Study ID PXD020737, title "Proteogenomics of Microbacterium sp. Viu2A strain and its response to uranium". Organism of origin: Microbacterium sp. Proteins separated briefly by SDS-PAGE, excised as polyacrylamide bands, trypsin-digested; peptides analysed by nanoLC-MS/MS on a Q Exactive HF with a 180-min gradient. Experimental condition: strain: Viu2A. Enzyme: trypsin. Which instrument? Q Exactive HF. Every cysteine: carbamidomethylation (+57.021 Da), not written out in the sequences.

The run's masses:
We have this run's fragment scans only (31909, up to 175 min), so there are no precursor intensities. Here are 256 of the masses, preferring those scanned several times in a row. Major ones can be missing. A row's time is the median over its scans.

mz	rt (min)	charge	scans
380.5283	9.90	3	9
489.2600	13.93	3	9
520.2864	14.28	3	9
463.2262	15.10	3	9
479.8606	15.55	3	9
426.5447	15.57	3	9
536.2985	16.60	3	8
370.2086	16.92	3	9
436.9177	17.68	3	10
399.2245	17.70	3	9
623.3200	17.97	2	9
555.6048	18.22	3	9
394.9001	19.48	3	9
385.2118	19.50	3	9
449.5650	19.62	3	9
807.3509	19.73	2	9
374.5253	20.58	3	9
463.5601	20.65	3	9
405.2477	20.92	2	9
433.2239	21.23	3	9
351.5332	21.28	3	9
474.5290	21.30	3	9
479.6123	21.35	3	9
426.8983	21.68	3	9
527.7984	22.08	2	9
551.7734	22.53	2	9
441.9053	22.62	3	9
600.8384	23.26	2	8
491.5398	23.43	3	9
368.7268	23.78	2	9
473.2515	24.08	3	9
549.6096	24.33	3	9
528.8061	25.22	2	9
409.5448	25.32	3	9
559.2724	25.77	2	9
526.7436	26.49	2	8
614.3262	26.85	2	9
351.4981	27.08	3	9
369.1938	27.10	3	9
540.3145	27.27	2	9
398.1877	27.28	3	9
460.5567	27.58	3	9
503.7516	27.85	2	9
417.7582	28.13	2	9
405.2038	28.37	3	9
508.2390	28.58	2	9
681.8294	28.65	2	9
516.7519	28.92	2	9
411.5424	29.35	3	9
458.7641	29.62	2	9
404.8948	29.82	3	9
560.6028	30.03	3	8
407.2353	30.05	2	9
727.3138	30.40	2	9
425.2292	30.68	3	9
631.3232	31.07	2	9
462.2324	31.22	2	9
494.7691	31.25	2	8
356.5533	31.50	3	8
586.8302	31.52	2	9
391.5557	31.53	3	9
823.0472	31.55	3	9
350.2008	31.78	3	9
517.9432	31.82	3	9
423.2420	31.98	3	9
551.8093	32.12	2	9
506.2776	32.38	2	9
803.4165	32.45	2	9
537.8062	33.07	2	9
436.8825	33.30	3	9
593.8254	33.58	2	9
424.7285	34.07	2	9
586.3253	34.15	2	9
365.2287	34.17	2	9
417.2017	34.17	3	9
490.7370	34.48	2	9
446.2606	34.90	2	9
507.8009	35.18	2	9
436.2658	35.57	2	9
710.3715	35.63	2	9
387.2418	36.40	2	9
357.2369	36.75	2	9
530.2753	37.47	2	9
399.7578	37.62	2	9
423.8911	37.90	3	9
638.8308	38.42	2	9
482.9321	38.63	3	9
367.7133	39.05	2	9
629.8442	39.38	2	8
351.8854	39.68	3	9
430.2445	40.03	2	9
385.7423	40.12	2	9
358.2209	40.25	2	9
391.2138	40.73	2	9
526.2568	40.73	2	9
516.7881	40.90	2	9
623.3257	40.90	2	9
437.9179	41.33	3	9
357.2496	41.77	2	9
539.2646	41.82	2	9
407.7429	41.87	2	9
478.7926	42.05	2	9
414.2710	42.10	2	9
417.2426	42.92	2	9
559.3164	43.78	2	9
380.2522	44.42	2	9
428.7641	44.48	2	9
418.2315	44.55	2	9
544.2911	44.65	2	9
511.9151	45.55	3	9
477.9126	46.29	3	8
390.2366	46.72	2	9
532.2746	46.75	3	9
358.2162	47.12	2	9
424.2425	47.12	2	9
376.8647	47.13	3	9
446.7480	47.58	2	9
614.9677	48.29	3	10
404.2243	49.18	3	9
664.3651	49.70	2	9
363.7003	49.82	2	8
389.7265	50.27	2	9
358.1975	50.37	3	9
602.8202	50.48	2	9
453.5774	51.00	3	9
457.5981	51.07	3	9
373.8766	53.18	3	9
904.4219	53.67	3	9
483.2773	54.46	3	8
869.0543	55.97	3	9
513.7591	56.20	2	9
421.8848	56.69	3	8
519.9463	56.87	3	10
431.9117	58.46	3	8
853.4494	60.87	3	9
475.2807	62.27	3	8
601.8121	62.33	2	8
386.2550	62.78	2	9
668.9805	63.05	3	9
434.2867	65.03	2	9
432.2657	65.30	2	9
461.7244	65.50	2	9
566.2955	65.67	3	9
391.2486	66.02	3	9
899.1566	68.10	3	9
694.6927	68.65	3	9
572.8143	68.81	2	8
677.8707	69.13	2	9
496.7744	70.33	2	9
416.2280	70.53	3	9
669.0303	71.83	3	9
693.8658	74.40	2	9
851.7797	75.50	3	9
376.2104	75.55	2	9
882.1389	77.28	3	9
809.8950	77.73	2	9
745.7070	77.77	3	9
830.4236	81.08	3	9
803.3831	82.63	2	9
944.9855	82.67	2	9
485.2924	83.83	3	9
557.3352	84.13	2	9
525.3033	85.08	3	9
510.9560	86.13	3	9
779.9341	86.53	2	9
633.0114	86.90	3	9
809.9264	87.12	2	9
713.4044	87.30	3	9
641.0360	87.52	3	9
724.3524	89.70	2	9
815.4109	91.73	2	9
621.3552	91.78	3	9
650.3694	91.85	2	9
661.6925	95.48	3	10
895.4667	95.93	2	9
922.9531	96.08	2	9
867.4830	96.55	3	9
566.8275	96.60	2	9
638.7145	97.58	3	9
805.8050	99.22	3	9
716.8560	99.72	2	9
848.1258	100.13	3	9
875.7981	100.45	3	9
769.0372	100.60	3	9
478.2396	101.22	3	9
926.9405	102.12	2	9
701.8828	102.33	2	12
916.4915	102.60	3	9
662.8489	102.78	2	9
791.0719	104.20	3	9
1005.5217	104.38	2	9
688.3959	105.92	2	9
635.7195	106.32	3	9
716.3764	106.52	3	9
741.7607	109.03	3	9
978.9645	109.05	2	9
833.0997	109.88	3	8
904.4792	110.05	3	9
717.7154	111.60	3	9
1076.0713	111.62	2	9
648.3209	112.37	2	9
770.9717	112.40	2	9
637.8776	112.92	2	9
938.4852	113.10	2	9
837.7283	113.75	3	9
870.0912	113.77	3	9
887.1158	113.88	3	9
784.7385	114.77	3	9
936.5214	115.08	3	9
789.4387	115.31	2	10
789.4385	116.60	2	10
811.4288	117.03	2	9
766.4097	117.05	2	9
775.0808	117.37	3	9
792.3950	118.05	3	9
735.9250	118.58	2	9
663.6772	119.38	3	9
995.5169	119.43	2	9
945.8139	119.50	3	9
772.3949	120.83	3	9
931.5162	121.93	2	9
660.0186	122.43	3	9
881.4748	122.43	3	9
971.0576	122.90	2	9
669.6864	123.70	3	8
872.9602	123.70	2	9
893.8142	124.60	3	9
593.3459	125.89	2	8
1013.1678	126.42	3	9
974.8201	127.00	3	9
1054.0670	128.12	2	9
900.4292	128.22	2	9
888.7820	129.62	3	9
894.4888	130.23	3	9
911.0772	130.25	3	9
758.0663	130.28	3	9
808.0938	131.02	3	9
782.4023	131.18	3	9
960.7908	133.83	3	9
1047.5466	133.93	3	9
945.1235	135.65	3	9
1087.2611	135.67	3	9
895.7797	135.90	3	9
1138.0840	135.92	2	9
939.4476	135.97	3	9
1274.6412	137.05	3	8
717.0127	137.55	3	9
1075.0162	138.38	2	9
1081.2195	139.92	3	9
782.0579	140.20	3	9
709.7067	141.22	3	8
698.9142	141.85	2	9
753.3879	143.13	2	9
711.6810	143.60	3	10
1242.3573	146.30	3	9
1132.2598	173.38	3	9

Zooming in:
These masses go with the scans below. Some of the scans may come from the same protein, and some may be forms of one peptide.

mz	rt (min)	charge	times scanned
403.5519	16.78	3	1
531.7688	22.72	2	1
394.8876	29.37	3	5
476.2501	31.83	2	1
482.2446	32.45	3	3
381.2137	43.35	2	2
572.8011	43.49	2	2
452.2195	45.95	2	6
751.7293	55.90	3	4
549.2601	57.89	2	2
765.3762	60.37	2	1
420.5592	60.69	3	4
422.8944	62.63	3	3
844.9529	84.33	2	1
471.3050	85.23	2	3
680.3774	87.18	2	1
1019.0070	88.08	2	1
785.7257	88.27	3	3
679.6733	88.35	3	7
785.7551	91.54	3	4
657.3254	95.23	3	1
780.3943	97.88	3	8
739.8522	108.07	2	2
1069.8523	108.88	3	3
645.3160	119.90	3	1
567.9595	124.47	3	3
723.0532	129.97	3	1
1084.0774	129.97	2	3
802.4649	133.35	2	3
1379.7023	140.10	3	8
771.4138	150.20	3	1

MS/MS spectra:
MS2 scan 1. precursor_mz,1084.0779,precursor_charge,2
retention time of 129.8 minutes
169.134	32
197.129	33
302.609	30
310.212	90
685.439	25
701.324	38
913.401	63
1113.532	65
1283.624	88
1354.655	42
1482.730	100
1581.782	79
Candidate peptides:
1. YLPVLVQAGLSLPDESYFR: strong, 90%
Source protein: a variant or close relative of Peptidase M13 (F6W70_01225, A0AAD3X4Q1, Microbacterium maritypicum)
Fragment matches: {"y5": 701.324, "y7": 913.401, "y9": 1113.532, "y11": 1283.624, "y12": 1354.655, "y13": 1482.730, "y14": 1581.782, "b6": 685.439, "PV-CO internal": 169.134, "PV internal": 197.129, "LPV internal": 310.212}

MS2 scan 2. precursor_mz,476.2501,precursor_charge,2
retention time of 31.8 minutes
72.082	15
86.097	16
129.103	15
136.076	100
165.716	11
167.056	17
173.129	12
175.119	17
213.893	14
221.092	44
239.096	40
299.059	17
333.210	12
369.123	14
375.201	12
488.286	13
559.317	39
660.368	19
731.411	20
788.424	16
Candidate peptides:
1. YGATALAER: very strong, 99%
Source protein: HTH marR-type domain-containing protein (MLI01_21730, A0A4Y4B689, Microbacterium maritypicum)
Fragment matches: {"y1": 175.119, "y3": 375.201, "y4": 488.286, "y5": 559.317, "y6": 660.368, "y7": 731.411, "y8": 788.424, "b2": 221.092, "imm(L/I)": 86.097, "imm(Y)": 136.076}

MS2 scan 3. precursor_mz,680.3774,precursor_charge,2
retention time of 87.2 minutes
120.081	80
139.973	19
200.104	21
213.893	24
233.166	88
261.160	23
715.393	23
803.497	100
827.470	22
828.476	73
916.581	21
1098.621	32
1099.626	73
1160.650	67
Candidate peptides:
1. AQDEITILTLSR: strong, 90%
Source protein: Response regulator (PWF71_04550, A0AAJ6APU4, Microbacterium maritypicum)
Fragment matches: {"y7": 803.497, "y8": 916.581, "y10": 1160.650, "b2": 200.104}

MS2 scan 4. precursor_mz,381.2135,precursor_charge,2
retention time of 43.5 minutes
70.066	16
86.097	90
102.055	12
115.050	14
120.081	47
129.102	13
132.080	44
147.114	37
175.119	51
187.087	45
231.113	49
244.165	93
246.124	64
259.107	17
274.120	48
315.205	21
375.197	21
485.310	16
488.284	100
Candidate peptides:
1. EFGLAPK: very strong, 98%
Source protein: Thiolase family protein (NMQ05_08500, A0ACD4BAB6, Microbacterium maritypicum)
Fragment matches: {"y1": 147.114, "y2": 244.165, "y3": 315.205, "y5": 485.310, "y1-H2O": 129.102, "b2-H2O": 259.107, "a1": 102.055, "imm(P)": 70.066, "imm(L/I)": 86.097, "imm(F)": 120.081}

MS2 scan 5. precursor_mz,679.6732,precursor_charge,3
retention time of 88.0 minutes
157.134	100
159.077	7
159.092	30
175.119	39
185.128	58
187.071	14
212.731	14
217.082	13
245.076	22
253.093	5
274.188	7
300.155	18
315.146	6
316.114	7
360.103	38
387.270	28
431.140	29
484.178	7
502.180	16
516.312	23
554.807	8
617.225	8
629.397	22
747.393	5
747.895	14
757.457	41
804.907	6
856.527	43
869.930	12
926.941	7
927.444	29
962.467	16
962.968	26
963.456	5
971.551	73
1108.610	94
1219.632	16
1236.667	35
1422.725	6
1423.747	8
Candidate peptides:
1. IADEDAWQHDVQIELVR: very strong, 99%
Source protein: ABC transporter substrate-binding protein (F6W70_05415, A0AAD3ZZA7, Microbacterium maritypicum)
Fragment matches: {"y1": 175.119, "y2": 274.188, "y3": 387.270, "y4": 516.312, "y5": 629.397, "y6": 757.457, "y7": 856.527, "y8": 971.551, "y9": 1108.610, "y9²⁺": 554.807, "y10": 1236.667, "y12²⁺": 747.393, "y13²⁺": 804.907, "y15²⁺": 926.941, "y16²⁺": 962.467, "b2": 185.128, "b3": 300.155, "y10-NH3": 1219.632, "a2": 157.134, "AD-CO internal": 159.077, "AD internal": 187.071, "DE-CO internal": 217.082, "DE internal": 245.076, "HD internal": 253.093, "WQ internal": 315.146, "ADE internal": 316.114, "DED internal": 360.103, "ADED internal": 431.140, "imm(W)": 159.092, "y16²⁺ M+1": 962.968}

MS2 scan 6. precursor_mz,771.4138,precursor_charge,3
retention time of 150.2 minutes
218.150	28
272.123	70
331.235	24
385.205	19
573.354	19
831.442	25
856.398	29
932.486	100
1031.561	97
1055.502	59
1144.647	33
Candidate peptides:
1. AAEIQDDLAQILVTEEEILAK: very strong, 99%
Source protein: Hypoxanthine phosphoribosyltransferase (hpt, A0ACD4B724, Microbacterium maritypicum)
Fragment matches: {"y2": 218.150, "y3": 331.235, "y5": 573.354, "y7": 831.442, "y8": 932.486, "y9": 1031.561, "y10": 1144.647, "b3": 272.123, "b4": 385.205, "b8": 856.398, "b10": 1055.502}

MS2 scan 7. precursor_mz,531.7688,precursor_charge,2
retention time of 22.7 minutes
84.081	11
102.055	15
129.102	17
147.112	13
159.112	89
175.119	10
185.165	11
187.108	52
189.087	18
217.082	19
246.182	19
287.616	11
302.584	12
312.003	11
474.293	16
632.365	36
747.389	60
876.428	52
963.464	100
Candidate peptides:
1. VSEDGTVEVK: very strong, 99%
Source protein: DNA repair ATPase (MLI01_19190, A0A4Y4B9R2, Microbacterium maritypicum)
Fragment matches: {"y1": 147.112, "y2": 246.182, "y4": 474.293, "y6": 632.365, "y7": 747.389, "y8": 876.428, "y9": 963.464, "b2": 187.108, "y1-H2O": 129.102, "a2": 159.112, "SE-CO internal": 189.087, "SE internal": 217.082, "imm(K-NH3)": 84.081, "imm(E)": 102.055}

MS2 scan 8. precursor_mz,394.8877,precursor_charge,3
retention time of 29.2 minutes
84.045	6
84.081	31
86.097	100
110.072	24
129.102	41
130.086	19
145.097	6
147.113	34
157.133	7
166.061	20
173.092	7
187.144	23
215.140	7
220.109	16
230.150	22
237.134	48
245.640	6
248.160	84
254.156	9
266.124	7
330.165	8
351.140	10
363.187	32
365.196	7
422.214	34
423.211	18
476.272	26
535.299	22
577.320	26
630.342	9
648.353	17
Candidate peptides:
1. VHQGLATLDTK: very strong, 99%
Source protein: Isocitrate dehydrogenase [NADP] (MLI01_13220, A0A4Y4B897, Microbacterium maritypicum)
Fragment matches: {"y1": 147.113, "y2": 248.160, "y3": 363.187, "y4": 476.272, "y5": 577.320, "y6": 648.353, "b2": 237.134, "b3": 365.196, "b4": 422.214, "b5": 535.299, "y1-H2O": 129.102, "y1-NH3": 130.086, "y2-H2O": 230.150, "y3-H2O²⁺": 173.092, "y6-H2O": 630.342, "TL-CO internal": 187.144, "TL internal": 215.140, "HQ internal": 266.124, "TLD internal": 330.165, "imm(Q-NH3)": 84.045, "imm(K-NH3)": 84.081, "imm(L/I)": 86.097, "imm(H)": 110.072}

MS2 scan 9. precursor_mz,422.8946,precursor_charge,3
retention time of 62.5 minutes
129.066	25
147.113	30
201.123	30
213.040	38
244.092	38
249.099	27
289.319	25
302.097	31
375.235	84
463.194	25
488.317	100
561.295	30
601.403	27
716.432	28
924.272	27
Candidate peptides:
1. [Gln->pyro-Glu]-QAAPEADILSIR: strong, 90%
Source protein: S8/S53 family peptidase (PWF71_00620, A0AAJ6ANI8, Microbacterium maritypicum)
Fragment matches: {"y3": 375.235, "y4": 488.317, "y5": 601.403, "y6": 716.432, "LS internal": 201.123}

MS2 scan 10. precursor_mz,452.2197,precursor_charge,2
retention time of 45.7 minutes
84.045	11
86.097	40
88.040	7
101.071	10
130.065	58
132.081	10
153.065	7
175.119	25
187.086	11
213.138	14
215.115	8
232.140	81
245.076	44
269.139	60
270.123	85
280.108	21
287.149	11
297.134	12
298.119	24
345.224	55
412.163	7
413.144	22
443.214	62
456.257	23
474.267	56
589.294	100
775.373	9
Candidate peptides:
1. QWDEIGR: very strong, 99%
Source protein: DNA repair ATPase (MLI01_19190, A0A4Y4B9R2, Microbacterium maritypicum)
Fragment matches: {"y1": 175.119, "y2": 232.140, "y3": 345.224, "y4": 474.267, "y5": 589.294, "y6": 775.373, "y2-NH3": 215.115, "y4-H2O": 456.257, "b2-H2O": 297.134, "b2-NH3": 298.119, "b3-H2O": 412.163, "b3-NH3": 413.144, "a1": 101.071, "a2": 287.149, "precursor-H2O²⁺": 443.214, "DE internal": 245.076, "imm(E-H2O)": 84.045, "imm(L/I)": 86.097, "imm(D)": 88.040}

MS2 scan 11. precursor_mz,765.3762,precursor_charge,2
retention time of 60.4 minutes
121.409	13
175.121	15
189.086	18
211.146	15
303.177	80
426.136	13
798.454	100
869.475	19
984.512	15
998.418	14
Candidate peptides:
1. TSLDEDAPLAVDQR: strong, 90%
Source protein: LacI family DNA-binding transcriptional regulator (NMQ05_02065, A0ACD4B7T4, Microbacterium maritypicum)
Fragment matches: {"y1": 175.121, "y2": 303.177, "y7": 798.454, "y8": 869.475, "y9": 984.512, "b2": 189.086, "PL internal": 211.146}

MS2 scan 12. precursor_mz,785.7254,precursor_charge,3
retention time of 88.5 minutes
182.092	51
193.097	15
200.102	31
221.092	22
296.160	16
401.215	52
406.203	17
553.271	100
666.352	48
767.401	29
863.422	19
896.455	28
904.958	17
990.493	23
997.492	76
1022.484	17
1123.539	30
Candidate peptides:
1. QALSM[Oxidation]AINRDEITETIFSGSR: strong, 90%
Source protein: ABC transporter substrate-binding protein (F6W70_05415, A0AAD3ZZA7, Microbacterium maritypicum)
Fragment matches: {"y4": 406.203, "y5": 553.271, "y6": 666.352, "y7": 767.401, "y9": 997.492, "y16²⁺": 904.958, "b2": 200.102, "b2-H2O": 182.092, "b3-NH3": 296.160}

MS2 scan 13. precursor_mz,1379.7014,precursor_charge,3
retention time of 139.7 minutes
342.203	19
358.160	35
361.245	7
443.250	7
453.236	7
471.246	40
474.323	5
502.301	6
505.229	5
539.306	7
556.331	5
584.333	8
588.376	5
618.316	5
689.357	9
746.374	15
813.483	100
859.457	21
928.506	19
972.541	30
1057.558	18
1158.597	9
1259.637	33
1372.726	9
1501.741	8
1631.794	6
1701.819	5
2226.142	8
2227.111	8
Candidate peptides:
1. ILDEIFAGLIYYDAEGKPVNDVAEEITTEDPQNLTIK: strong, 90%
Source protein: ABC transporter substrate-binding protein (F6W70_05415, A0AAD3ZZA7, Microbacterium maritypicum)
Fragment matches: {"y3": 361.245, "y4": 474.323, "y5": 588.376, "y7": 813.483, "y8": 928.506, "y9": 1057.558, "y10": 1158.597, "y11": 1259.637, "y12": 1372.726, "y20": 2226.142, "b3": 342.203, "b4": 471.246, "b5": 584.333, "b8": 859.457, "b9": 972.541, "b4-H2O": 453.236, "a4": 443.250, "a5": 556.331, "LDE internal": 358.160, "DEIF internal": 505.229}

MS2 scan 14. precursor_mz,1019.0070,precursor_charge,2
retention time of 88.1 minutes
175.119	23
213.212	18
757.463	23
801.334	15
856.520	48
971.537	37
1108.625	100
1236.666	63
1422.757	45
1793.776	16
Same neutral mass as scan 5, at another charge and at about the same time. The peaks in common include scan 5's y1, y6, y7, y8, y9 and y10.
Candidate peptides:
1. IADEDAWQHDVQIELVR: strong, 90%
Source protein: ABC transporter substrate-binding protein (F6W70_05415, A0AAD3ZZA7, Microbacterium maritypicum)
Fragment matches: {"y1": 175.119, "y6": 757.463, "y7": 856.520, "y8": 971.537, "y9": 1108.625, "y10": 1236.666, "y11": 1422.757, "b7": 801.334}

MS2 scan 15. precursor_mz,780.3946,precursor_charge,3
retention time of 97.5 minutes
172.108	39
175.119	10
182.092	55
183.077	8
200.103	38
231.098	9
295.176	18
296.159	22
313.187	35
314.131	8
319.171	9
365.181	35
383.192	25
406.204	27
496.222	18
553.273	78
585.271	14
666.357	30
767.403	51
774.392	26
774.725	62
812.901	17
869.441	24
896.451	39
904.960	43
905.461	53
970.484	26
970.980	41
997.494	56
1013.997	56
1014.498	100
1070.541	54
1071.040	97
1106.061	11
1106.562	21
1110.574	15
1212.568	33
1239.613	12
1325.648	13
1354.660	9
Against scan 12, the neutral mass is about 15.99 Da lighter. Recurring here: scan 12's b2, y4, y5, y6, y7, y9 and y16²⁺.
Candidate peptides:
1. QALSMAINRDEITETIFSGSR: very strong, 99%
Source protein: ABC transporter substrate-binding protein (F6W70_05415, A0AAD3ZZA7, Microbacterium maritypicum)
Fragment matches: {"y1": 175.119, "y3": 319.171, "y4": 406.204, "y5": 553.273, "y6": 666.357, "y7": 767.403, "y8": 896.451, "y9": 997.494, "y10": 1110.574, "y11": 1239.613, "y14²⁺": 812.901, "y15²⁺": 869.441, "y16²⁺": 904.960, "y17²⁺": 970.484, "y18²⁺": 1013.997, "y19²⁺": 1070.541, "y20²⁺": 1106.061, "b2": 200.103, "b3": 313.187, "b2-H2O": 182.092, "b2-NH3": 183.077, "b3-H2O": 295.176, "b3-NH3": 296.159, "b4-NH3": 383.192, "b6-NH3": 585.271, "b11-NH3": 1212.568, "b12-NH3": 1325.648, "a2": 172.108, "precursor-H2O³⁺": 774.392, "precursor-NH3³⁺": 774.725, "TE internal": 231.098, "y16²⁺ M+1": 905.461, "y17²⁺ M+1": 970.980, "y18²⁺ M+1": 1014.498, "y19²⁺ M+1": 1071.040, "y20²⁺ M+1": 1106.562}

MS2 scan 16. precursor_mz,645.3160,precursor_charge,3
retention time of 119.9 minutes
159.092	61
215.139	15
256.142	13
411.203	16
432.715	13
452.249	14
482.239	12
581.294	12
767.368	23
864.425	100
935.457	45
Candidate peptides:
1. ELWAEADAIAPWEGTFK: strong, 90%
Source protein: ABC transporter substrate-binding protein (F6W70_05415, A0AAD3ZZA7, Microbacterium maritypicum)
Fragment matches: {"y4": 452.249, "y5": 581.294, "y6": 767.368, "y7": 864.425, "y7²⁺": 432.715, "y8": 935.457, "b3-H2O": 411.203, "b4-H2O": 482.239, "a2": 215.139, "imm(W)": 159.092}

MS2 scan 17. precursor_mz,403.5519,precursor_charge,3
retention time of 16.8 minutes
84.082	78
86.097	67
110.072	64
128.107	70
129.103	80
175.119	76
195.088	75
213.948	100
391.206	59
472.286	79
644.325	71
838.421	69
Candidate peptides:
1. VTAVGHGDTPVR: strong, 90%
Source protein: Uncharacterized protein (NMQ05_14275, A0ACD4B3S5, Microbacterium maritypicum)
Fragment matches: {"y1": 175.119, "y4": 472.286, "y6": 644.325, "y7²⁺": 391.206, "b9": 838.421, "GH internal": 195.088, "imm(H)": 110.072}

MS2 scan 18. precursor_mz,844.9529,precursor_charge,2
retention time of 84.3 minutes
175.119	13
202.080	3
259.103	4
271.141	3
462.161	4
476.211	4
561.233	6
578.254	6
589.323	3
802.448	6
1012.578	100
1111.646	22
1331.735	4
Candidate peptides:
1. GVNSGYVPLGGVVISDR: strong, 90%
Source protein: Aspartate aminotransferase family protein (F6W70_04275, A0AAD3X5C3, Microbacterium maritypicum)
Fragment matches: {"y1": 175.119, "y5": 589.323, "y8": 802.448, "y10": 1012.578, "y11": 1111.646, "y13": 1331.735, "b3": 271.141, "b6": 578.254, "b6-NH3": 561.233, "NS internal": 202.080, "NSG internal": 259.103}

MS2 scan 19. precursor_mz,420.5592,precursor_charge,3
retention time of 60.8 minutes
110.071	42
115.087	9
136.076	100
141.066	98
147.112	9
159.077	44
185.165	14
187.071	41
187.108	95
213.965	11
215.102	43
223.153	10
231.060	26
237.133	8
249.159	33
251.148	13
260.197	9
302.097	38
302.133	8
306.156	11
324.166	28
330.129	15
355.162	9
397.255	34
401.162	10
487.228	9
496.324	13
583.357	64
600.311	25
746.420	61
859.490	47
Candidate peptides:
1. ADDVLYSVHLK: very strong, 99%
Source protein: Isocitrate dehydrogenase [NADP] (MLI01_13220, A0A4Y4B897, Microbacterium maritypicum)
Fragment matches: {"y1": 147.112, "y2": 260.197, "y3": 397.255, "y4": 496.324, "y5": 583.357, "y6": 746.420, "y7": 859.490, "b2": 187.071, "b3": 302.097, "b4": 401.162, "a2": 159.077, "SV internal": 187.108, "DV internal": 215.102, "HL-CO internal": 223.153, "DD internal": 231.060, "VH internal": 237.133, "HL internal": 251.148, "SVH-H2O internal": 306.156, "SVH internal": 324.166, "DDV internal": 330.129, "YSVH internal": 487.228, "imm(H)": 110.071, "imm(Y)": 136.076}

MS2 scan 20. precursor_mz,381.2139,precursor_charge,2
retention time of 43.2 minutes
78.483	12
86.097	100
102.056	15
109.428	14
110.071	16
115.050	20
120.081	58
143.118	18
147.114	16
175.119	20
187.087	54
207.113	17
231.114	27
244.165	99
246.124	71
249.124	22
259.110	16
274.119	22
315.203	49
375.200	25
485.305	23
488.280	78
The same precursor as scan 4 and at about the same time. Recurring here: that scan's y1, y2, y3 and y5.
Candidate peptides:
1. EFGLAPK: strong, 95%
Source protein: Thiolase family protein (NMQ05_08500, A0ACD4BAB6, Microbacterium maritypicum)
Fragment matches: {"y1": 147.114, "y2": 244.165, "y3": 315.203, "y5": 485.305, "b2-H2O": 259.110, "a1": 102.056, "a2": 249.124, "imm(L/I)": 86.097, "imm(F)": 120.081}

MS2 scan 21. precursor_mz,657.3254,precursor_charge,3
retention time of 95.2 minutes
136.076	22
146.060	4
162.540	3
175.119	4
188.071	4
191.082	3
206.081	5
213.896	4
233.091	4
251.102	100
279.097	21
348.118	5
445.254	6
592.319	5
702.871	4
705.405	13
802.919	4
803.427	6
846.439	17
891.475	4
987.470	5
Candidate peptides:
1. DYSSLEIDRADLFGNVR: very strong, 99%
Source protein: Peptidase M13 (F6W70_01225, A0AAD3X4Q1, Microbacterium maritypicum)
Fragment matches: {"y1": 175.119, "y4": 445.254, "y5": 592.319, "y6": 705.405, "y8": 891.475, "y12²⁺": 702.871, "y14²⁺": 802.919, "y15²⁺": 846.439, "b2": 279.097, "b3-H2O": 348.118, "a2": 251.102, "imm(Y)": 136.076, "y14²⁺ M+1": 803.427}

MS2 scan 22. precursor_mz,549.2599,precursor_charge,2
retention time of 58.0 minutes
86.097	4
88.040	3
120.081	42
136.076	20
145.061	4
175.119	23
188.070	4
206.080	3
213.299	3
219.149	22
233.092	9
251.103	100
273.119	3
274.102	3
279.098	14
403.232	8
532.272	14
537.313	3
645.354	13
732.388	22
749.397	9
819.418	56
Candidate peptides:
1. DYSSLEIDR: very strong, 99%
Source protein: Peptidase M13 (F6W70_01225, A0AAD3X4Q1, Microbacterium maritypicum)
Fragment matches: {"y1": 175.119, "y3": 403.232, "y4": 532.272, "y5": 645.354, "y6": 732.388, "y7": 819.418, "b2": 279.098, "y2-NH3": 273.119, "a1": 88.040, "a2": 251.103, "imm(L/I)": 86.097, "imm(Y)": 136.076}

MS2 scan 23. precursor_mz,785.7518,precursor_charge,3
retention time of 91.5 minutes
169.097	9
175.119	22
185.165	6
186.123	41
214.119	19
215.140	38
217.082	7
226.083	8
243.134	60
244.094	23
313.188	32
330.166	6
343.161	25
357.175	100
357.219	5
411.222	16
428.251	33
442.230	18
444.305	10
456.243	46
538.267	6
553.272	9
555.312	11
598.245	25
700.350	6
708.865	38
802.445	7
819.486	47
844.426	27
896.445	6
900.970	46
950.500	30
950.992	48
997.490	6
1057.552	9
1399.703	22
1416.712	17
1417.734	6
Candidate peptides:
1. IENVVIDGVPAGGEADFVELRR: strong, 90%
Source protein: Serine--tRNA ligase (serS, A0A4Y4B7L3, Microbacterium maritypicum)
Fragment matches: {"y1": 175.119, "y3": 444.305, "y6": 819.486, "y13": 1416.712, "y13²⁺": 708.865, "y16²⁺": 844.426, "y17²⁺": 900.970, "y18²⁺": 950.500, "b2": 243.134, "b3": 357.175, "b4": 456.243, "b5": 555.312, "y6-NH3": 802.445, "y13-NH3": 1399.703, "y13-NH3²⁺": 700.350, "a2": 215.140, "a4": 428.251, "PA internal": 169.097, "NV-CO internal": 186.123, "NV internal": 214.119, "EN-H2O internal": 226.083, "EN internal": 244.094, "NVV internal": 313.188, "ENV internal": 343.161, "ENVV internal": 442.230}

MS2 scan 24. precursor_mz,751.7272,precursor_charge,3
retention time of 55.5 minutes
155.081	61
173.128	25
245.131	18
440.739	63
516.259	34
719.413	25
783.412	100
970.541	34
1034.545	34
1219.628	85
Candidate peptides:
1. SANEPTKPTPPVPGPPAVPM[Oxidation]PR: weak, 60%
2. something else: weak, 40%
Source protein: DNA repair ATPase (MLI01_19190, A0A4Y4B9R2, Microbacterium maritypicum), if the peptide is right
Fragment matches: {"y4": 516.259, "y7": 783.412, "y8²⁺": 440.739, "y10": 1034.545, "b12": 1219.628, "y10-CH4SO": 970.541, "PG internal": 155.081}

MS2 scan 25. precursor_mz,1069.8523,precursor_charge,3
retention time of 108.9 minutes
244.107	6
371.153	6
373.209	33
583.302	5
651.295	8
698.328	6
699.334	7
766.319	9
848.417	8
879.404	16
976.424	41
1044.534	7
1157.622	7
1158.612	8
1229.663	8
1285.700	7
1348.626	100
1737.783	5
Candidate peptides:
1. TPAKDFTSPVIAGWSDSVPGSEVLDYDPEK: strong, 90%
Source protein: ABC transporter substrate-binding protein (F6W70_05415, A0AAD3ZZA7, Microbacterium maritypicum)
Fragment matches: {"y3": 373.209, "y5": 651.295, "y6": 766.319, "y7": 879.404, "y12": 1348.626, "b8": 848.417, "b10": 1044.534, "b11": 1157.622, "b13": 1285.700, "GW internal": 244.107, "PGSE internal": 371.153}

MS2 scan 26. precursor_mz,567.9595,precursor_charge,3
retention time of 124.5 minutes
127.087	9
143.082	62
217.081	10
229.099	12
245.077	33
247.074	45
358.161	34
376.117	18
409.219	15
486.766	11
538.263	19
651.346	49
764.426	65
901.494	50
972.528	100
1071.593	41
Candidate peptides:
1. AAMDELVAHLIEAYR: very strong, 99%
Source protein: Peptidase M13 (F6W70_01225, A0AAD3X4Q1, Microbacterium maritypicum)
Fragment matches: {"y3": 409.219, "y4": 538.263, "y5": 651.346, "y6": 764.426, "y7": 901.494, "y8": 972.528, "y8²⁺": 486.766, "y9": 1071.593, "b2": 143.082, "DE-CO internal": 217.081, "DE internal": 245.077, "MD internal": 247.074, "DEL internal": 358.161, "MDE internal": 376.117}

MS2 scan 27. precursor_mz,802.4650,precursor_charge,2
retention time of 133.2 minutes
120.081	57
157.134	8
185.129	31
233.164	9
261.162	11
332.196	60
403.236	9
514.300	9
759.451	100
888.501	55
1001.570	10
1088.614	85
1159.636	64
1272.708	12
Candidate peptides:
1. LAFLASLEPFLVQR: very strong, 99%
Source protein: Alpha/beta hydrolase (F6W70_11265, A0AAD3ZXG1, Microbacterium maritypicum)
Fragment matches: {"y6": 759.451, "y7": 888.501, "y8": 1001.570, "y9": 1088.614, "y10": 1159.636, "y11": 1272.708, "b2": 185.129, "b3": 332.196, "a2": 157.134, "FL-CO internal": 233.164, "FL internal": 261.162, "AFLA internal": 403.236, "imm(F)": 120.081}

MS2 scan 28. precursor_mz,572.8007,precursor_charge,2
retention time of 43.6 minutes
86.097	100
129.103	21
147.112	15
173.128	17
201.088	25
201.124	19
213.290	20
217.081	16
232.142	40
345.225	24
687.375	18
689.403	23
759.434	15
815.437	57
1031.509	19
Candidate peptides:
1. LSEQDNIIGR: very strong, 99%
Source protein: Iron uptake transporter deferrochelatase/peroxidase subunit (efeB, A0ACD4B1V6, Microbacterium maritypicum)
Fragment matches: {"y2": 232.142, "y3": 345.225, "y6": 687.375, "y7": 815.437, "y9": 1031.509, "b2": 201.124, "a2": 173.128, "SE internal": 217.081, "imm(L/I)": 86.097}

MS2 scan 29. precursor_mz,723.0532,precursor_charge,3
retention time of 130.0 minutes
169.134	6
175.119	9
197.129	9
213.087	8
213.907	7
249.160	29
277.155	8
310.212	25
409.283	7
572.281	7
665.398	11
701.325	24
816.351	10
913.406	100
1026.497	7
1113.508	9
The same neutral mass as scan 1, at another charge and at about the same time. Recurring here: that scan's y5, y7 and y9.
Candidate peptides:
1. YLPVLVQAGLSLPDESYFR: strong, 90%
Source protein: a variant or close relative of Peptidase M13 (F6W70_01225, A0AAD3X4Q1, Microbacterium maritypicum)
Fragment matches: {"y1": 175.119, "y4": 572.281, "y5": 701.325, "y6": 816.351, "y7": 913.406, "y8": 1026.497, "y9": 1113.508, "b2": 277.155, "a2": 249.160, "PV-CO internal": 169.134, "PV internal": 197.129, "PD internal": 213.087, "LPV internal": 310.212, "PVLV internal": 409.283}

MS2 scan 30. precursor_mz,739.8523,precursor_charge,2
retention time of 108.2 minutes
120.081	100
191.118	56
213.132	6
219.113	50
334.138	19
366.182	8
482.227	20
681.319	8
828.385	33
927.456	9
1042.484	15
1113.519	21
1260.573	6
Candidate peptides:
1. AFFADVFAQYGDK: very strong, 99%
Source protein: Isocitrate dehydrogenase [NADP] (MLI01_13220, A0A4Y4B897, Microbacterium maritypicum)
Fragment matches: {"y4": 482.227, "y6": 681.319, "y7": 828.385, "y8": 927.456, "y9": 1042.484, "y10": 1113.519, "b2": 219.113, "b3": 366.182, "a2": 191.118, "FAD internal": 334.138, "imm(F)": 120.081}

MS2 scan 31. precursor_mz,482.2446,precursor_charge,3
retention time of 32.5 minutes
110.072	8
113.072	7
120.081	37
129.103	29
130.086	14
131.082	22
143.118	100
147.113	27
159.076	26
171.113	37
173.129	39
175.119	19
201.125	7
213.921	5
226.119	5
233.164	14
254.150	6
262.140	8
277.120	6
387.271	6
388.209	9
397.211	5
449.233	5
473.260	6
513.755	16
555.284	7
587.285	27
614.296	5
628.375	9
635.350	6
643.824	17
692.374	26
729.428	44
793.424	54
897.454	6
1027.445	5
Candidate peptides:
1. ASIFEHDRNIDK: very strong, 99%
Source protein: Peptidase M13 (F6W70_01225, A0AAD3X4Q1, Microbacterium maritypicum)
Fragment matches: {"y1": 147.113, "y2": 262.140, "y7": 897.454, "y7²⁺": 449.233, "y8²⁺": 513.755, "y9²⁺": 587.285, "y10²⁺": 643.824, "b2": 159.076, "y1-H2O": 129.103, "y1-NH3": 130.086, "b3-H2O": 254.150, "a2": 131.082, "imm(H)": 110.072, "imm(F)": 120.081}

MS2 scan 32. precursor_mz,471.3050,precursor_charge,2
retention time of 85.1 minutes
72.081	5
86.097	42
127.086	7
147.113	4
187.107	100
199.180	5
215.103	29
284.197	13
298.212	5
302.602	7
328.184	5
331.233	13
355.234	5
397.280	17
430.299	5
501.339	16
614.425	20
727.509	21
Candidate peptides:
1. DVVLVGVLK: strong, 85%
2. something else: very weak, 15%
Source protein: a variant or close relative of Hypoxanthine phosphoribosyltransferase (hpt, A0ACD4B724, Microbacterium maritypicum)
Fragment matches: {"y1": 147.113, "y7": 727.509, "b2": 215.103, "a2": 187.107, "imm(V)": 72.081, "imm(L/I)": 86.097}

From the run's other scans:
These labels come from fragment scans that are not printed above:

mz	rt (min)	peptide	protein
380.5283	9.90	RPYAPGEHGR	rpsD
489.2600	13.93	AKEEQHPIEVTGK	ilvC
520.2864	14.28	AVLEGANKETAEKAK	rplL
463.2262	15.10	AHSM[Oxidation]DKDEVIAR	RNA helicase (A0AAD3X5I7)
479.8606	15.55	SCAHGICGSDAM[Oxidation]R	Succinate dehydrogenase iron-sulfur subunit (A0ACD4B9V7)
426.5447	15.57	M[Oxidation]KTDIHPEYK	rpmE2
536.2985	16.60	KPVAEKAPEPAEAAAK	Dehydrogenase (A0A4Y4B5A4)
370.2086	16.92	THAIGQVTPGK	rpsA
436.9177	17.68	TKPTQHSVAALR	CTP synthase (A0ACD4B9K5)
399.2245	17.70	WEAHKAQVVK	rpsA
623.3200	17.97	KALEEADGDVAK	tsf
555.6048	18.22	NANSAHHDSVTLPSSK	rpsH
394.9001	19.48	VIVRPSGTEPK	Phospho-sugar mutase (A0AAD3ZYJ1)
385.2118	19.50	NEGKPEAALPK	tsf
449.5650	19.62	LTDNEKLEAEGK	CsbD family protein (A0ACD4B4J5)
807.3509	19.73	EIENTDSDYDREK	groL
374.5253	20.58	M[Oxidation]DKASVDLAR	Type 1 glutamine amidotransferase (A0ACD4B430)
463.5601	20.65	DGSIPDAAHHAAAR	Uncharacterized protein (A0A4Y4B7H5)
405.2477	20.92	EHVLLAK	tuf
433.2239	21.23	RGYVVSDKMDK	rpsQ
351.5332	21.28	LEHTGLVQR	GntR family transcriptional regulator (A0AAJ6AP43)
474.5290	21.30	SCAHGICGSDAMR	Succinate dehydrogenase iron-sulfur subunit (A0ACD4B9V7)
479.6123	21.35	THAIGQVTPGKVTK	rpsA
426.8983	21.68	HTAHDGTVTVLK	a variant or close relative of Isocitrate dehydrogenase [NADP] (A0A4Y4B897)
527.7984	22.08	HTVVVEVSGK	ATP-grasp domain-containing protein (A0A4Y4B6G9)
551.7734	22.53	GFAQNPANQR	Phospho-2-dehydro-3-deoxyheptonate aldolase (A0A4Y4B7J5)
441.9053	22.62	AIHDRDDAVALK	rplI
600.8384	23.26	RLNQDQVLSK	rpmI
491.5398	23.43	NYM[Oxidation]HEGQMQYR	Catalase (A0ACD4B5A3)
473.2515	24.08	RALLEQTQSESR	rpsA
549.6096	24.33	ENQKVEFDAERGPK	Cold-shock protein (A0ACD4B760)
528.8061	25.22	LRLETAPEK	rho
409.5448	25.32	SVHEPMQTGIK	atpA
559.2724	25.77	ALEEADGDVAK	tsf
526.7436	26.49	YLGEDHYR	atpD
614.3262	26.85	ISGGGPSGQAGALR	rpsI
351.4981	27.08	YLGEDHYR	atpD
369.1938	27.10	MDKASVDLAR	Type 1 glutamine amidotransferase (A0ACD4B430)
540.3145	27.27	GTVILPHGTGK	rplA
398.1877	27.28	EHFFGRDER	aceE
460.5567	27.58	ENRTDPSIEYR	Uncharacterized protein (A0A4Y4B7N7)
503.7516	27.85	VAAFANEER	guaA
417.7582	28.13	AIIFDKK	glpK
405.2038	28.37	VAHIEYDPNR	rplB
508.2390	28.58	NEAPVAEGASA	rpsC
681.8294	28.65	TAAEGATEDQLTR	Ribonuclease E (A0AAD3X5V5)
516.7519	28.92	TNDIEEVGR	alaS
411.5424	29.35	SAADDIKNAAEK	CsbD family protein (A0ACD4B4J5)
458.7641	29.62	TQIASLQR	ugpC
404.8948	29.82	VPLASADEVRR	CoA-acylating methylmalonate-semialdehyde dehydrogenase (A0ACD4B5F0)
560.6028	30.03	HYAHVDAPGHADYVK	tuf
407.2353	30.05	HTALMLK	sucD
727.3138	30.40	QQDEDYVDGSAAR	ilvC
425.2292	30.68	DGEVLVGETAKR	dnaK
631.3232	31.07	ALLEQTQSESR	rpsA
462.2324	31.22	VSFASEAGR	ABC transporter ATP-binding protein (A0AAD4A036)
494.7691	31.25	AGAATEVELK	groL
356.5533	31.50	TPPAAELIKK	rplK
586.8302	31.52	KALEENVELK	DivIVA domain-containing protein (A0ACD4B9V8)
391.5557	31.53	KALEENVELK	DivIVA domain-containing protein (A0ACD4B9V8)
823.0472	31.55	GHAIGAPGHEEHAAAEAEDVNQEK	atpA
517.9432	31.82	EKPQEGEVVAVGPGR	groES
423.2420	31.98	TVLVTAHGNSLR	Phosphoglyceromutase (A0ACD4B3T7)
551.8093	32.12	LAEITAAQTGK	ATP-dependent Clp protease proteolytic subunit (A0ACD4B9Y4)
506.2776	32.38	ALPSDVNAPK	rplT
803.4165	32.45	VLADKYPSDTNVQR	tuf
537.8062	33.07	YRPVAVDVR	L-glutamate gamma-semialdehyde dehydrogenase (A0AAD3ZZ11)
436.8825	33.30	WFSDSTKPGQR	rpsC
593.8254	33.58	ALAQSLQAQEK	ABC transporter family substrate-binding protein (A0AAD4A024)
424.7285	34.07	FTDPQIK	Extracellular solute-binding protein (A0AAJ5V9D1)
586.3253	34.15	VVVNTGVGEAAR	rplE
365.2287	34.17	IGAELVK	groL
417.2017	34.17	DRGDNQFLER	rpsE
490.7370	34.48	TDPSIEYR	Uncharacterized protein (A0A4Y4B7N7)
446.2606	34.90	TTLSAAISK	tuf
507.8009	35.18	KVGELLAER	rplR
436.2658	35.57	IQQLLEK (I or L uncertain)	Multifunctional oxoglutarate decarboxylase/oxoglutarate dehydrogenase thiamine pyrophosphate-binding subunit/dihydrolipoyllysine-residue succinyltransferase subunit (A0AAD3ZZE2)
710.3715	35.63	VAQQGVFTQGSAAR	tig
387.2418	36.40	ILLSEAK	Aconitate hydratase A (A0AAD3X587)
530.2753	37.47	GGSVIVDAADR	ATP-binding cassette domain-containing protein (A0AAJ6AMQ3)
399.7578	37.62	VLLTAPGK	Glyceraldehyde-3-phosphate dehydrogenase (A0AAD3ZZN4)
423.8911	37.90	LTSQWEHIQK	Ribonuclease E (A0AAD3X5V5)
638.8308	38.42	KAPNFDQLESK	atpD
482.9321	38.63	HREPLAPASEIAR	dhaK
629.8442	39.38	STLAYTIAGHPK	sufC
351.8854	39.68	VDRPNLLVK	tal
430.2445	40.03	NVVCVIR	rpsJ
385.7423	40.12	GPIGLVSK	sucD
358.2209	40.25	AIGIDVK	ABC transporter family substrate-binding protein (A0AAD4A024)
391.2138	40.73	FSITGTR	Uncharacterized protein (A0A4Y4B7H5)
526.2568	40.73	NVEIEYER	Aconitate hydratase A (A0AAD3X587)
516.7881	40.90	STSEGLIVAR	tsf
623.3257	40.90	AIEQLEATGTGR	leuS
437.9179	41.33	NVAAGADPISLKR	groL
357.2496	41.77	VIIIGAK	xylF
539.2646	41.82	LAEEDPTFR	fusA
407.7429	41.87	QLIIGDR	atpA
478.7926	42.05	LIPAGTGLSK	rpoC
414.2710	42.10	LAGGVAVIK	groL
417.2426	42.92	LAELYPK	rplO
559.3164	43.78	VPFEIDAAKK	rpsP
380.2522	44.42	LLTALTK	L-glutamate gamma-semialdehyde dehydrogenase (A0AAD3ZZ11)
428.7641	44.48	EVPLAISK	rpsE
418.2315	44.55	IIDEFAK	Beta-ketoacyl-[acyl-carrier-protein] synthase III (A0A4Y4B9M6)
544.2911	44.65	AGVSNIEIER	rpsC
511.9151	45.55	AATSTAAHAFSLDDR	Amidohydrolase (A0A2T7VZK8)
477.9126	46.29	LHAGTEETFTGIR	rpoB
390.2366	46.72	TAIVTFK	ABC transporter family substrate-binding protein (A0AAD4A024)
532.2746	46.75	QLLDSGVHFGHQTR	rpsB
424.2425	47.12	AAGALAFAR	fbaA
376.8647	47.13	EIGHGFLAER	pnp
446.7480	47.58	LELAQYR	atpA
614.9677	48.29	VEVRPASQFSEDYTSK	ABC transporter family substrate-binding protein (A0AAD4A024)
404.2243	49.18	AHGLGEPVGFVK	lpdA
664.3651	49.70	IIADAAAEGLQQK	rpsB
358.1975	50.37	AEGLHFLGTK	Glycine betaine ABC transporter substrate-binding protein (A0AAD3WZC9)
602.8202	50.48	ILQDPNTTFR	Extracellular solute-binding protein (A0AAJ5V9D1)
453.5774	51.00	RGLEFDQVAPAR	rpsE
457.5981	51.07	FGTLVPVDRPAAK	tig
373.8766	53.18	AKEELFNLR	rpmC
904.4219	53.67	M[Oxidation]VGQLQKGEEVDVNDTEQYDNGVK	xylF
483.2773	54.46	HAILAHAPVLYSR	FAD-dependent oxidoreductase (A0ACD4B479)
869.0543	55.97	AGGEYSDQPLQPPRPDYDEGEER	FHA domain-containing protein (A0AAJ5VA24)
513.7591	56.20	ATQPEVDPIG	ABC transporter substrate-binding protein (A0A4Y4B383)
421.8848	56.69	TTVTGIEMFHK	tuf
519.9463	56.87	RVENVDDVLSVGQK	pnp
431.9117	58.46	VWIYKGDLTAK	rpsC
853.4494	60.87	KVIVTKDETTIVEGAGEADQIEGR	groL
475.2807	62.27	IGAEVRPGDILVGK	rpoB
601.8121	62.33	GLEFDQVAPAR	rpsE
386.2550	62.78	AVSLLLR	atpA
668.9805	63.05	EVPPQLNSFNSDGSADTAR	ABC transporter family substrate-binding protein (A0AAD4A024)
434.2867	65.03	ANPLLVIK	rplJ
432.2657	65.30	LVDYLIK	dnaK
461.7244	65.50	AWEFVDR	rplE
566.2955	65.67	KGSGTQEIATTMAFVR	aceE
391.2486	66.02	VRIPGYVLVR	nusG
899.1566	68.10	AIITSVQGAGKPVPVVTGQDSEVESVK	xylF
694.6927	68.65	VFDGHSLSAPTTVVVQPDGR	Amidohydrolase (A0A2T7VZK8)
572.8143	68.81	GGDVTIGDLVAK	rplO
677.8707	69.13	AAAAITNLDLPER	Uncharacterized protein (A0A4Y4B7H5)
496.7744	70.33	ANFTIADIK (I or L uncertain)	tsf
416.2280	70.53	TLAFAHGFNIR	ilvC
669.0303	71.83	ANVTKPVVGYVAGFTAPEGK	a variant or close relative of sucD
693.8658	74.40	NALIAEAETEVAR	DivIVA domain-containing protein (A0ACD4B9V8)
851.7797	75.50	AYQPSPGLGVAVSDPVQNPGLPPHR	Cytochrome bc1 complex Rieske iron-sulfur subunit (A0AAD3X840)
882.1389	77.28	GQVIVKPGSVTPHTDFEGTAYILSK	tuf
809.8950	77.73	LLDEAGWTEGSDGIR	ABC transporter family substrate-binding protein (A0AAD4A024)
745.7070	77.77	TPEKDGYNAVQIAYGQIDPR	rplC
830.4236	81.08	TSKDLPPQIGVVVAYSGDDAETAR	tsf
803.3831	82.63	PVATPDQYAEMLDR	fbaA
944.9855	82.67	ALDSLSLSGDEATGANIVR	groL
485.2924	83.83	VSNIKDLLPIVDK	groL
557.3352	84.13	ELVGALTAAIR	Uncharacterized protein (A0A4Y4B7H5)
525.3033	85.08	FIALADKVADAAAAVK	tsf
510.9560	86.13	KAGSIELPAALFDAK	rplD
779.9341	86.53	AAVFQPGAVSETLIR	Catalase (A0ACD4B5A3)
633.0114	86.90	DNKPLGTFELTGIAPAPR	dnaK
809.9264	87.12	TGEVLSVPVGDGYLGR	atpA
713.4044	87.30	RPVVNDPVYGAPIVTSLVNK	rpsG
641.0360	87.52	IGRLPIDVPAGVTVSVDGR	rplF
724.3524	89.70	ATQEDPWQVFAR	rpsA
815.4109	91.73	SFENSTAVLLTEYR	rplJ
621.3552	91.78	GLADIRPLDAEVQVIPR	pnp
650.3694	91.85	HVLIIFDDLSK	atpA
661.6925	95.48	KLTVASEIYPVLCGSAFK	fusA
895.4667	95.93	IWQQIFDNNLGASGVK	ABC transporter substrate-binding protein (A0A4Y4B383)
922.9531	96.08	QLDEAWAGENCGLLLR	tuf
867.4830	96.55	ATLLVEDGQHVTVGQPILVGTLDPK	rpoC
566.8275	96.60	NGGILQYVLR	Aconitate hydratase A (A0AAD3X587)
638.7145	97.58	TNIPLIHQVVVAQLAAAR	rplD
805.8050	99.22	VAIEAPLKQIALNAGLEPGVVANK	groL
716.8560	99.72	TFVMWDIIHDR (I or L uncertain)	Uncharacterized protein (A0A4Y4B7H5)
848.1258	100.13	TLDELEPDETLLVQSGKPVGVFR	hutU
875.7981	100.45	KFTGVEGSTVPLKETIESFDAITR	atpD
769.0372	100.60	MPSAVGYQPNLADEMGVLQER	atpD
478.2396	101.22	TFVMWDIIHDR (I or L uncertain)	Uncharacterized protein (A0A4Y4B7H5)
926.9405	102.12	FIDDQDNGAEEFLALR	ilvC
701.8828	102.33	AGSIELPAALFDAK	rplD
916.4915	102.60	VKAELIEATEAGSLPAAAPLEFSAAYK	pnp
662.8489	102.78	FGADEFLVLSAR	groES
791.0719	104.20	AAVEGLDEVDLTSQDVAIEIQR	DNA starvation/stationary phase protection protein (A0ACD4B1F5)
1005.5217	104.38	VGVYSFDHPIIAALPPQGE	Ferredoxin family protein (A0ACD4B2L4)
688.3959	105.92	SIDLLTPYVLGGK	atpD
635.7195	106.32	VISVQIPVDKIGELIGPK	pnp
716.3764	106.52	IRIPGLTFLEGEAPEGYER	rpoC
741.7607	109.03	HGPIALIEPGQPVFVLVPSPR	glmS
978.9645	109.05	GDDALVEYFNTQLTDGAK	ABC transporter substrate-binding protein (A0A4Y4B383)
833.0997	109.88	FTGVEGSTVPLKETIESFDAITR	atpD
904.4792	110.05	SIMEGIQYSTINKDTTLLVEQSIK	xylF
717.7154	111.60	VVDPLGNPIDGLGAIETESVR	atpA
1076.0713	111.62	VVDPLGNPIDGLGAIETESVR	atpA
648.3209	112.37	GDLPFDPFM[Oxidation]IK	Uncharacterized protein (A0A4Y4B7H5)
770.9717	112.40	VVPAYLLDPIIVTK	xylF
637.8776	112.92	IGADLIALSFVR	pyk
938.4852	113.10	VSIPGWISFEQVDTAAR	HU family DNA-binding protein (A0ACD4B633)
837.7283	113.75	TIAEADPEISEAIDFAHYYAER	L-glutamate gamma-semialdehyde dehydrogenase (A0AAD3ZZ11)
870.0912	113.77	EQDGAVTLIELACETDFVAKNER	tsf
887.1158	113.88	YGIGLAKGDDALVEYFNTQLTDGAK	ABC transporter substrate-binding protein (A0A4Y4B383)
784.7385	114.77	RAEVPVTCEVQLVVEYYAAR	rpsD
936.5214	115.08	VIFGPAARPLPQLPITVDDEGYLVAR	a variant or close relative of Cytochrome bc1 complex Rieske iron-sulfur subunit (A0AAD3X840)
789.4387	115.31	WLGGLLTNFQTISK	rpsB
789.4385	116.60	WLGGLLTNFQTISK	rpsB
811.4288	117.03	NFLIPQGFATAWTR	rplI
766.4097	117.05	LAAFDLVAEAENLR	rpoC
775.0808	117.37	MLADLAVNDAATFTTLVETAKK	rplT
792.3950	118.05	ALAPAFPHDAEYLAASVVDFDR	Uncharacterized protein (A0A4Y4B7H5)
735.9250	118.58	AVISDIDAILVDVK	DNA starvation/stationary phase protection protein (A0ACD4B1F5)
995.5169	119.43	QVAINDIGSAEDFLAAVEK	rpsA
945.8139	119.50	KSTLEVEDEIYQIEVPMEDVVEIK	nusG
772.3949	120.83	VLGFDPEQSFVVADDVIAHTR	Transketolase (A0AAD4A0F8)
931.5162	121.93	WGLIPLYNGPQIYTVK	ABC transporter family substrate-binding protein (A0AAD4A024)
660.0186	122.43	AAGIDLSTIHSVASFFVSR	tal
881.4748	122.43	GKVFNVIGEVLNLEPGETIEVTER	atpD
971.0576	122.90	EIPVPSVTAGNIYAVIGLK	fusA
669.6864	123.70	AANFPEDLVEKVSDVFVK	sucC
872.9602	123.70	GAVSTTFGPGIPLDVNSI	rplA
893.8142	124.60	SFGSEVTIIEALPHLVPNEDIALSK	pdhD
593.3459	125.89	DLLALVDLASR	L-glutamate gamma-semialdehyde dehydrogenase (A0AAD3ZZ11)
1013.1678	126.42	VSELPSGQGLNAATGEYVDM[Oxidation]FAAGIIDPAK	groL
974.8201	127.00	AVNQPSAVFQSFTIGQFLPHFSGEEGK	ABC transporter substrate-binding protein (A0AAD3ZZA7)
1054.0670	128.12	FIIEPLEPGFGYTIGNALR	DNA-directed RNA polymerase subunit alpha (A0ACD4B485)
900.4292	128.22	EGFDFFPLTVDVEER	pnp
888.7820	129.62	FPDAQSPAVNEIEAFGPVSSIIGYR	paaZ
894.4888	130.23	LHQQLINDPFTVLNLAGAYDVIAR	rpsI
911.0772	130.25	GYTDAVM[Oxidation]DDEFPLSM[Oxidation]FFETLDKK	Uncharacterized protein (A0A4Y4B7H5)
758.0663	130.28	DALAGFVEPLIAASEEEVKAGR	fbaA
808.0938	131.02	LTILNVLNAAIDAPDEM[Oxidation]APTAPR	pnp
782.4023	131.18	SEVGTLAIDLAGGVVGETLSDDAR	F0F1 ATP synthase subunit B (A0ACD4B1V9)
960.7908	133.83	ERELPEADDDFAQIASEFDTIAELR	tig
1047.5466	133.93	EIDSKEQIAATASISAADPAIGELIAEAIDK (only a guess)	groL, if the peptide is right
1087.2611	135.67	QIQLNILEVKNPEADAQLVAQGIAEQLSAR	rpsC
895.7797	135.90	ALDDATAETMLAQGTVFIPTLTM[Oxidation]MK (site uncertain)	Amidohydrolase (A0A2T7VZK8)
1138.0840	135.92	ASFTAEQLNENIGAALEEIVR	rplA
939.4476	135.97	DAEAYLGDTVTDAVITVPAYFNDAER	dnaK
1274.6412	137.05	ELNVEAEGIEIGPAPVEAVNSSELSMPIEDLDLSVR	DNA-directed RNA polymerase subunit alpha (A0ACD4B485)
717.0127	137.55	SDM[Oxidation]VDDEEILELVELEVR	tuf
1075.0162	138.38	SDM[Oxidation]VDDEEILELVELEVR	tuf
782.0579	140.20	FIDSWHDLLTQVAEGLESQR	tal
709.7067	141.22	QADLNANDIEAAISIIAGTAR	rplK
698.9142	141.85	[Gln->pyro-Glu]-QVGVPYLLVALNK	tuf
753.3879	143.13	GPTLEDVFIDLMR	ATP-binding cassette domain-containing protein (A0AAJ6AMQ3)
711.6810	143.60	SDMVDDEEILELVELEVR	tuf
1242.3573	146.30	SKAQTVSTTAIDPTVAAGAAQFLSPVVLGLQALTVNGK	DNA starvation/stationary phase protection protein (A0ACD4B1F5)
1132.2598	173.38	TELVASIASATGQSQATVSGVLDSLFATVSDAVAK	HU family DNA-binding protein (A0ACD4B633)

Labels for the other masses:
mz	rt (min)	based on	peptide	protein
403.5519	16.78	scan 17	VTAVGHGDTPVR	Uncharacterized protein (A0ACD4B3S5)
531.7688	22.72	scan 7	VSEDGTVEVK	DNA repair ATPase (A0A4Y4B9R2)
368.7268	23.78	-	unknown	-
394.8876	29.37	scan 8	VHQGLATLDTK	Isocitrate dehydrogenase [NADP] (A0A4Y4B897)
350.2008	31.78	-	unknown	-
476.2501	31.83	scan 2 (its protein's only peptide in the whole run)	YGATALAER	HTH marR-type domain-containing protein (A0A4Y4B689) (rests on one peptide)
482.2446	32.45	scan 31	ASIFEHDRNIDK	Peptidase M13 (A0AAD3X4Q1)
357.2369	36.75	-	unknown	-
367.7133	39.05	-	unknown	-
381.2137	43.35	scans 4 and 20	EFGLAPK	Thiolase family protein (A0ACD4BAB6)
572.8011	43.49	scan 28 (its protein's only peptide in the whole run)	LSEQDNIIGR	efeB (rests on one peptide)
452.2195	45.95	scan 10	QWDEIGR	DNA repair ATPase (A0A4Y4B9R2)
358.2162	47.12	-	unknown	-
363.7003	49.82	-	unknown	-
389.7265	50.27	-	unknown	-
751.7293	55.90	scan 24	SANEPTKPTPPVPGPPAVPM[Oxidation]PR (uncertain)	DNA repair ATPase (A0A4Y4B9R2), if the peptide is right
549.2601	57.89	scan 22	DYSSLEIDR	Peptidase M13 (A0AAD3X4Q1)
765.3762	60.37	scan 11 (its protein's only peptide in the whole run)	TSLDEDAPLAVDQR	LacI family DNA-binding transcriptional regulator (A0ACD4B7T4) (rests on one peptide)
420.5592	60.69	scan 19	ADDVLYSVHLK	Isocitrate dehydrogenase [NADP] (A0A4Y4B897)
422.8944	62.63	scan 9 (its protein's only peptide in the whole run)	[Gln->pyro-Glu]-QAAPEADILSIR	S8/S53 family peptidase (A0AAJ6ANI8) (rests on one peptide)
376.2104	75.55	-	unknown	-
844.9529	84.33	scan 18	GVNSGYVPLGGVVISDR	Aspartate aminotransferase family protein (A0AAD3X5C3)
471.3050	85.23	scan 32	DVVLVGVLK	a variant or close relative of hpt
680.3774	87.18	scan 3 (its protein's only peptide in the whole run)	AQDEITILTLSR	Response regulator (A0AAJ6APU4) (rests on one peptide)
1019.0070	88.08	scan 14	IADEDAWQHDVQIELVR	ABC transporter substrate-binding protein (A0AAD3ZZA7)
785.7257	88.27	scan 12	QALSM[Oxidation]AINRDEITETIFSGSR	ABC transporter substrate-binding protein (A0AAD3ZZA7)
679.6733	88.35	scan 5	IADEDAWQHDVQIELVR	ABC transporter substrate-binding protein (A0AAD3ZZA7)
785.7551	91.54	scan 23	IENVVIDGVPAGGEADFVELRR	serS
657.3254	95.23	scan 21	DYSSLEIDRADLFGNVR	Peptidase M13 (A0AAD3X4Q1)
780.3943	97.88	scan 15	QALSMAINRDEITETIFSGSR	ABC transporter substrate-binding protein (A0AAD3ZZA7)
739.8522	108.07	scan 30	AFFADVFAQYGDK	Isocitrate dehydrogenase [NADP] (A0A4Y4B897)
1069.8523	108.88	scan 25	TPAKDFTSPVIAGWSDSVPGSEVLDYDPEK	ABC transporter substrate-binding protein (A0AAD3ZZA7)
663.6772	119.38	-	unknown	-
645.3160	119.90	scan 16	ELWAEADAIAPWEGTFK	ABC transporter substrate-binding protein (A0AAD3ZZA7)
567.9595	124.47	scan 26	AAMDELVAHLIEAYR	Peptidase M13 (A0AAD3X4Q1)
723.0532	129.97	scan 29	YLPVLVQAGLSLPDESYFR	a variant or close relative of Peptidase M13 (A0AAD3X4Q1)
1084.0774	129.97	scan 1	YLPVLVQAGLSLPDESYFR	a variant or close relative of Peptidase M13 (A0AAD3X4Q1)
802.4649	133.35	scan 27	LAFLASLEPFLVQR	Alpha/beta hydrolase (A0AAD3ZXG1)
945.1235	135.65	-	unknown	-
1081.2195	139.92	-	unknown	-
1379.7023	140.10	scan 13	ILDEIFAGLIYYDAEGKPVNDVAEEITTEDPQNLTIK	ABC transporter substrate-binding protein (A0AAD3ZZA7)
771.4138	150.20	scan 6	AAEIQDDLAQILVTEEEILAK	hpt

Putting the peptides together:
- Scans 1, 21, 22, 26, 29 and 31: 5 peptides of Peptidase M13 (F6W70_01225, A0AAD3X4Q1, Microbacterium maritypicum) or of its close relatives.
- Scans 5, 12, 13, 14, 15, 16 and 25: 5 peptides of ABC transporter substrate-binding protein (F6W70_05415, A0AAD3ZZA7, Microbacterium maritypicum). These scans cover residues 76-112, 221-237, 324-374 and 377-393 of its 550 residues.
- Scans 6 and 32: 2 peptides of Hypoxanthine phosphoribosyltransferase (hpt, A0ACD4B724, Microbacterium maritypicum) or of its close relatives.
- Scans 7 and 10: 2 peptides of DNA repair ATPase (MLI01_19190, A0A4Y4B9R2, Microbacterium maritypicum). These scans cover residues 50-59 and 355-361 of its 450 residues. Scan 24 may belong here too.
- Scans 8, 19 and 30: 3 peptides of Isocitrate dehydrogenase [NADP] (MLI01_13220, A0A4Y4B897, Microbacterium maritypicum). These scans cover residues 245-255, 273-285 and 500-510 of its 739 residues.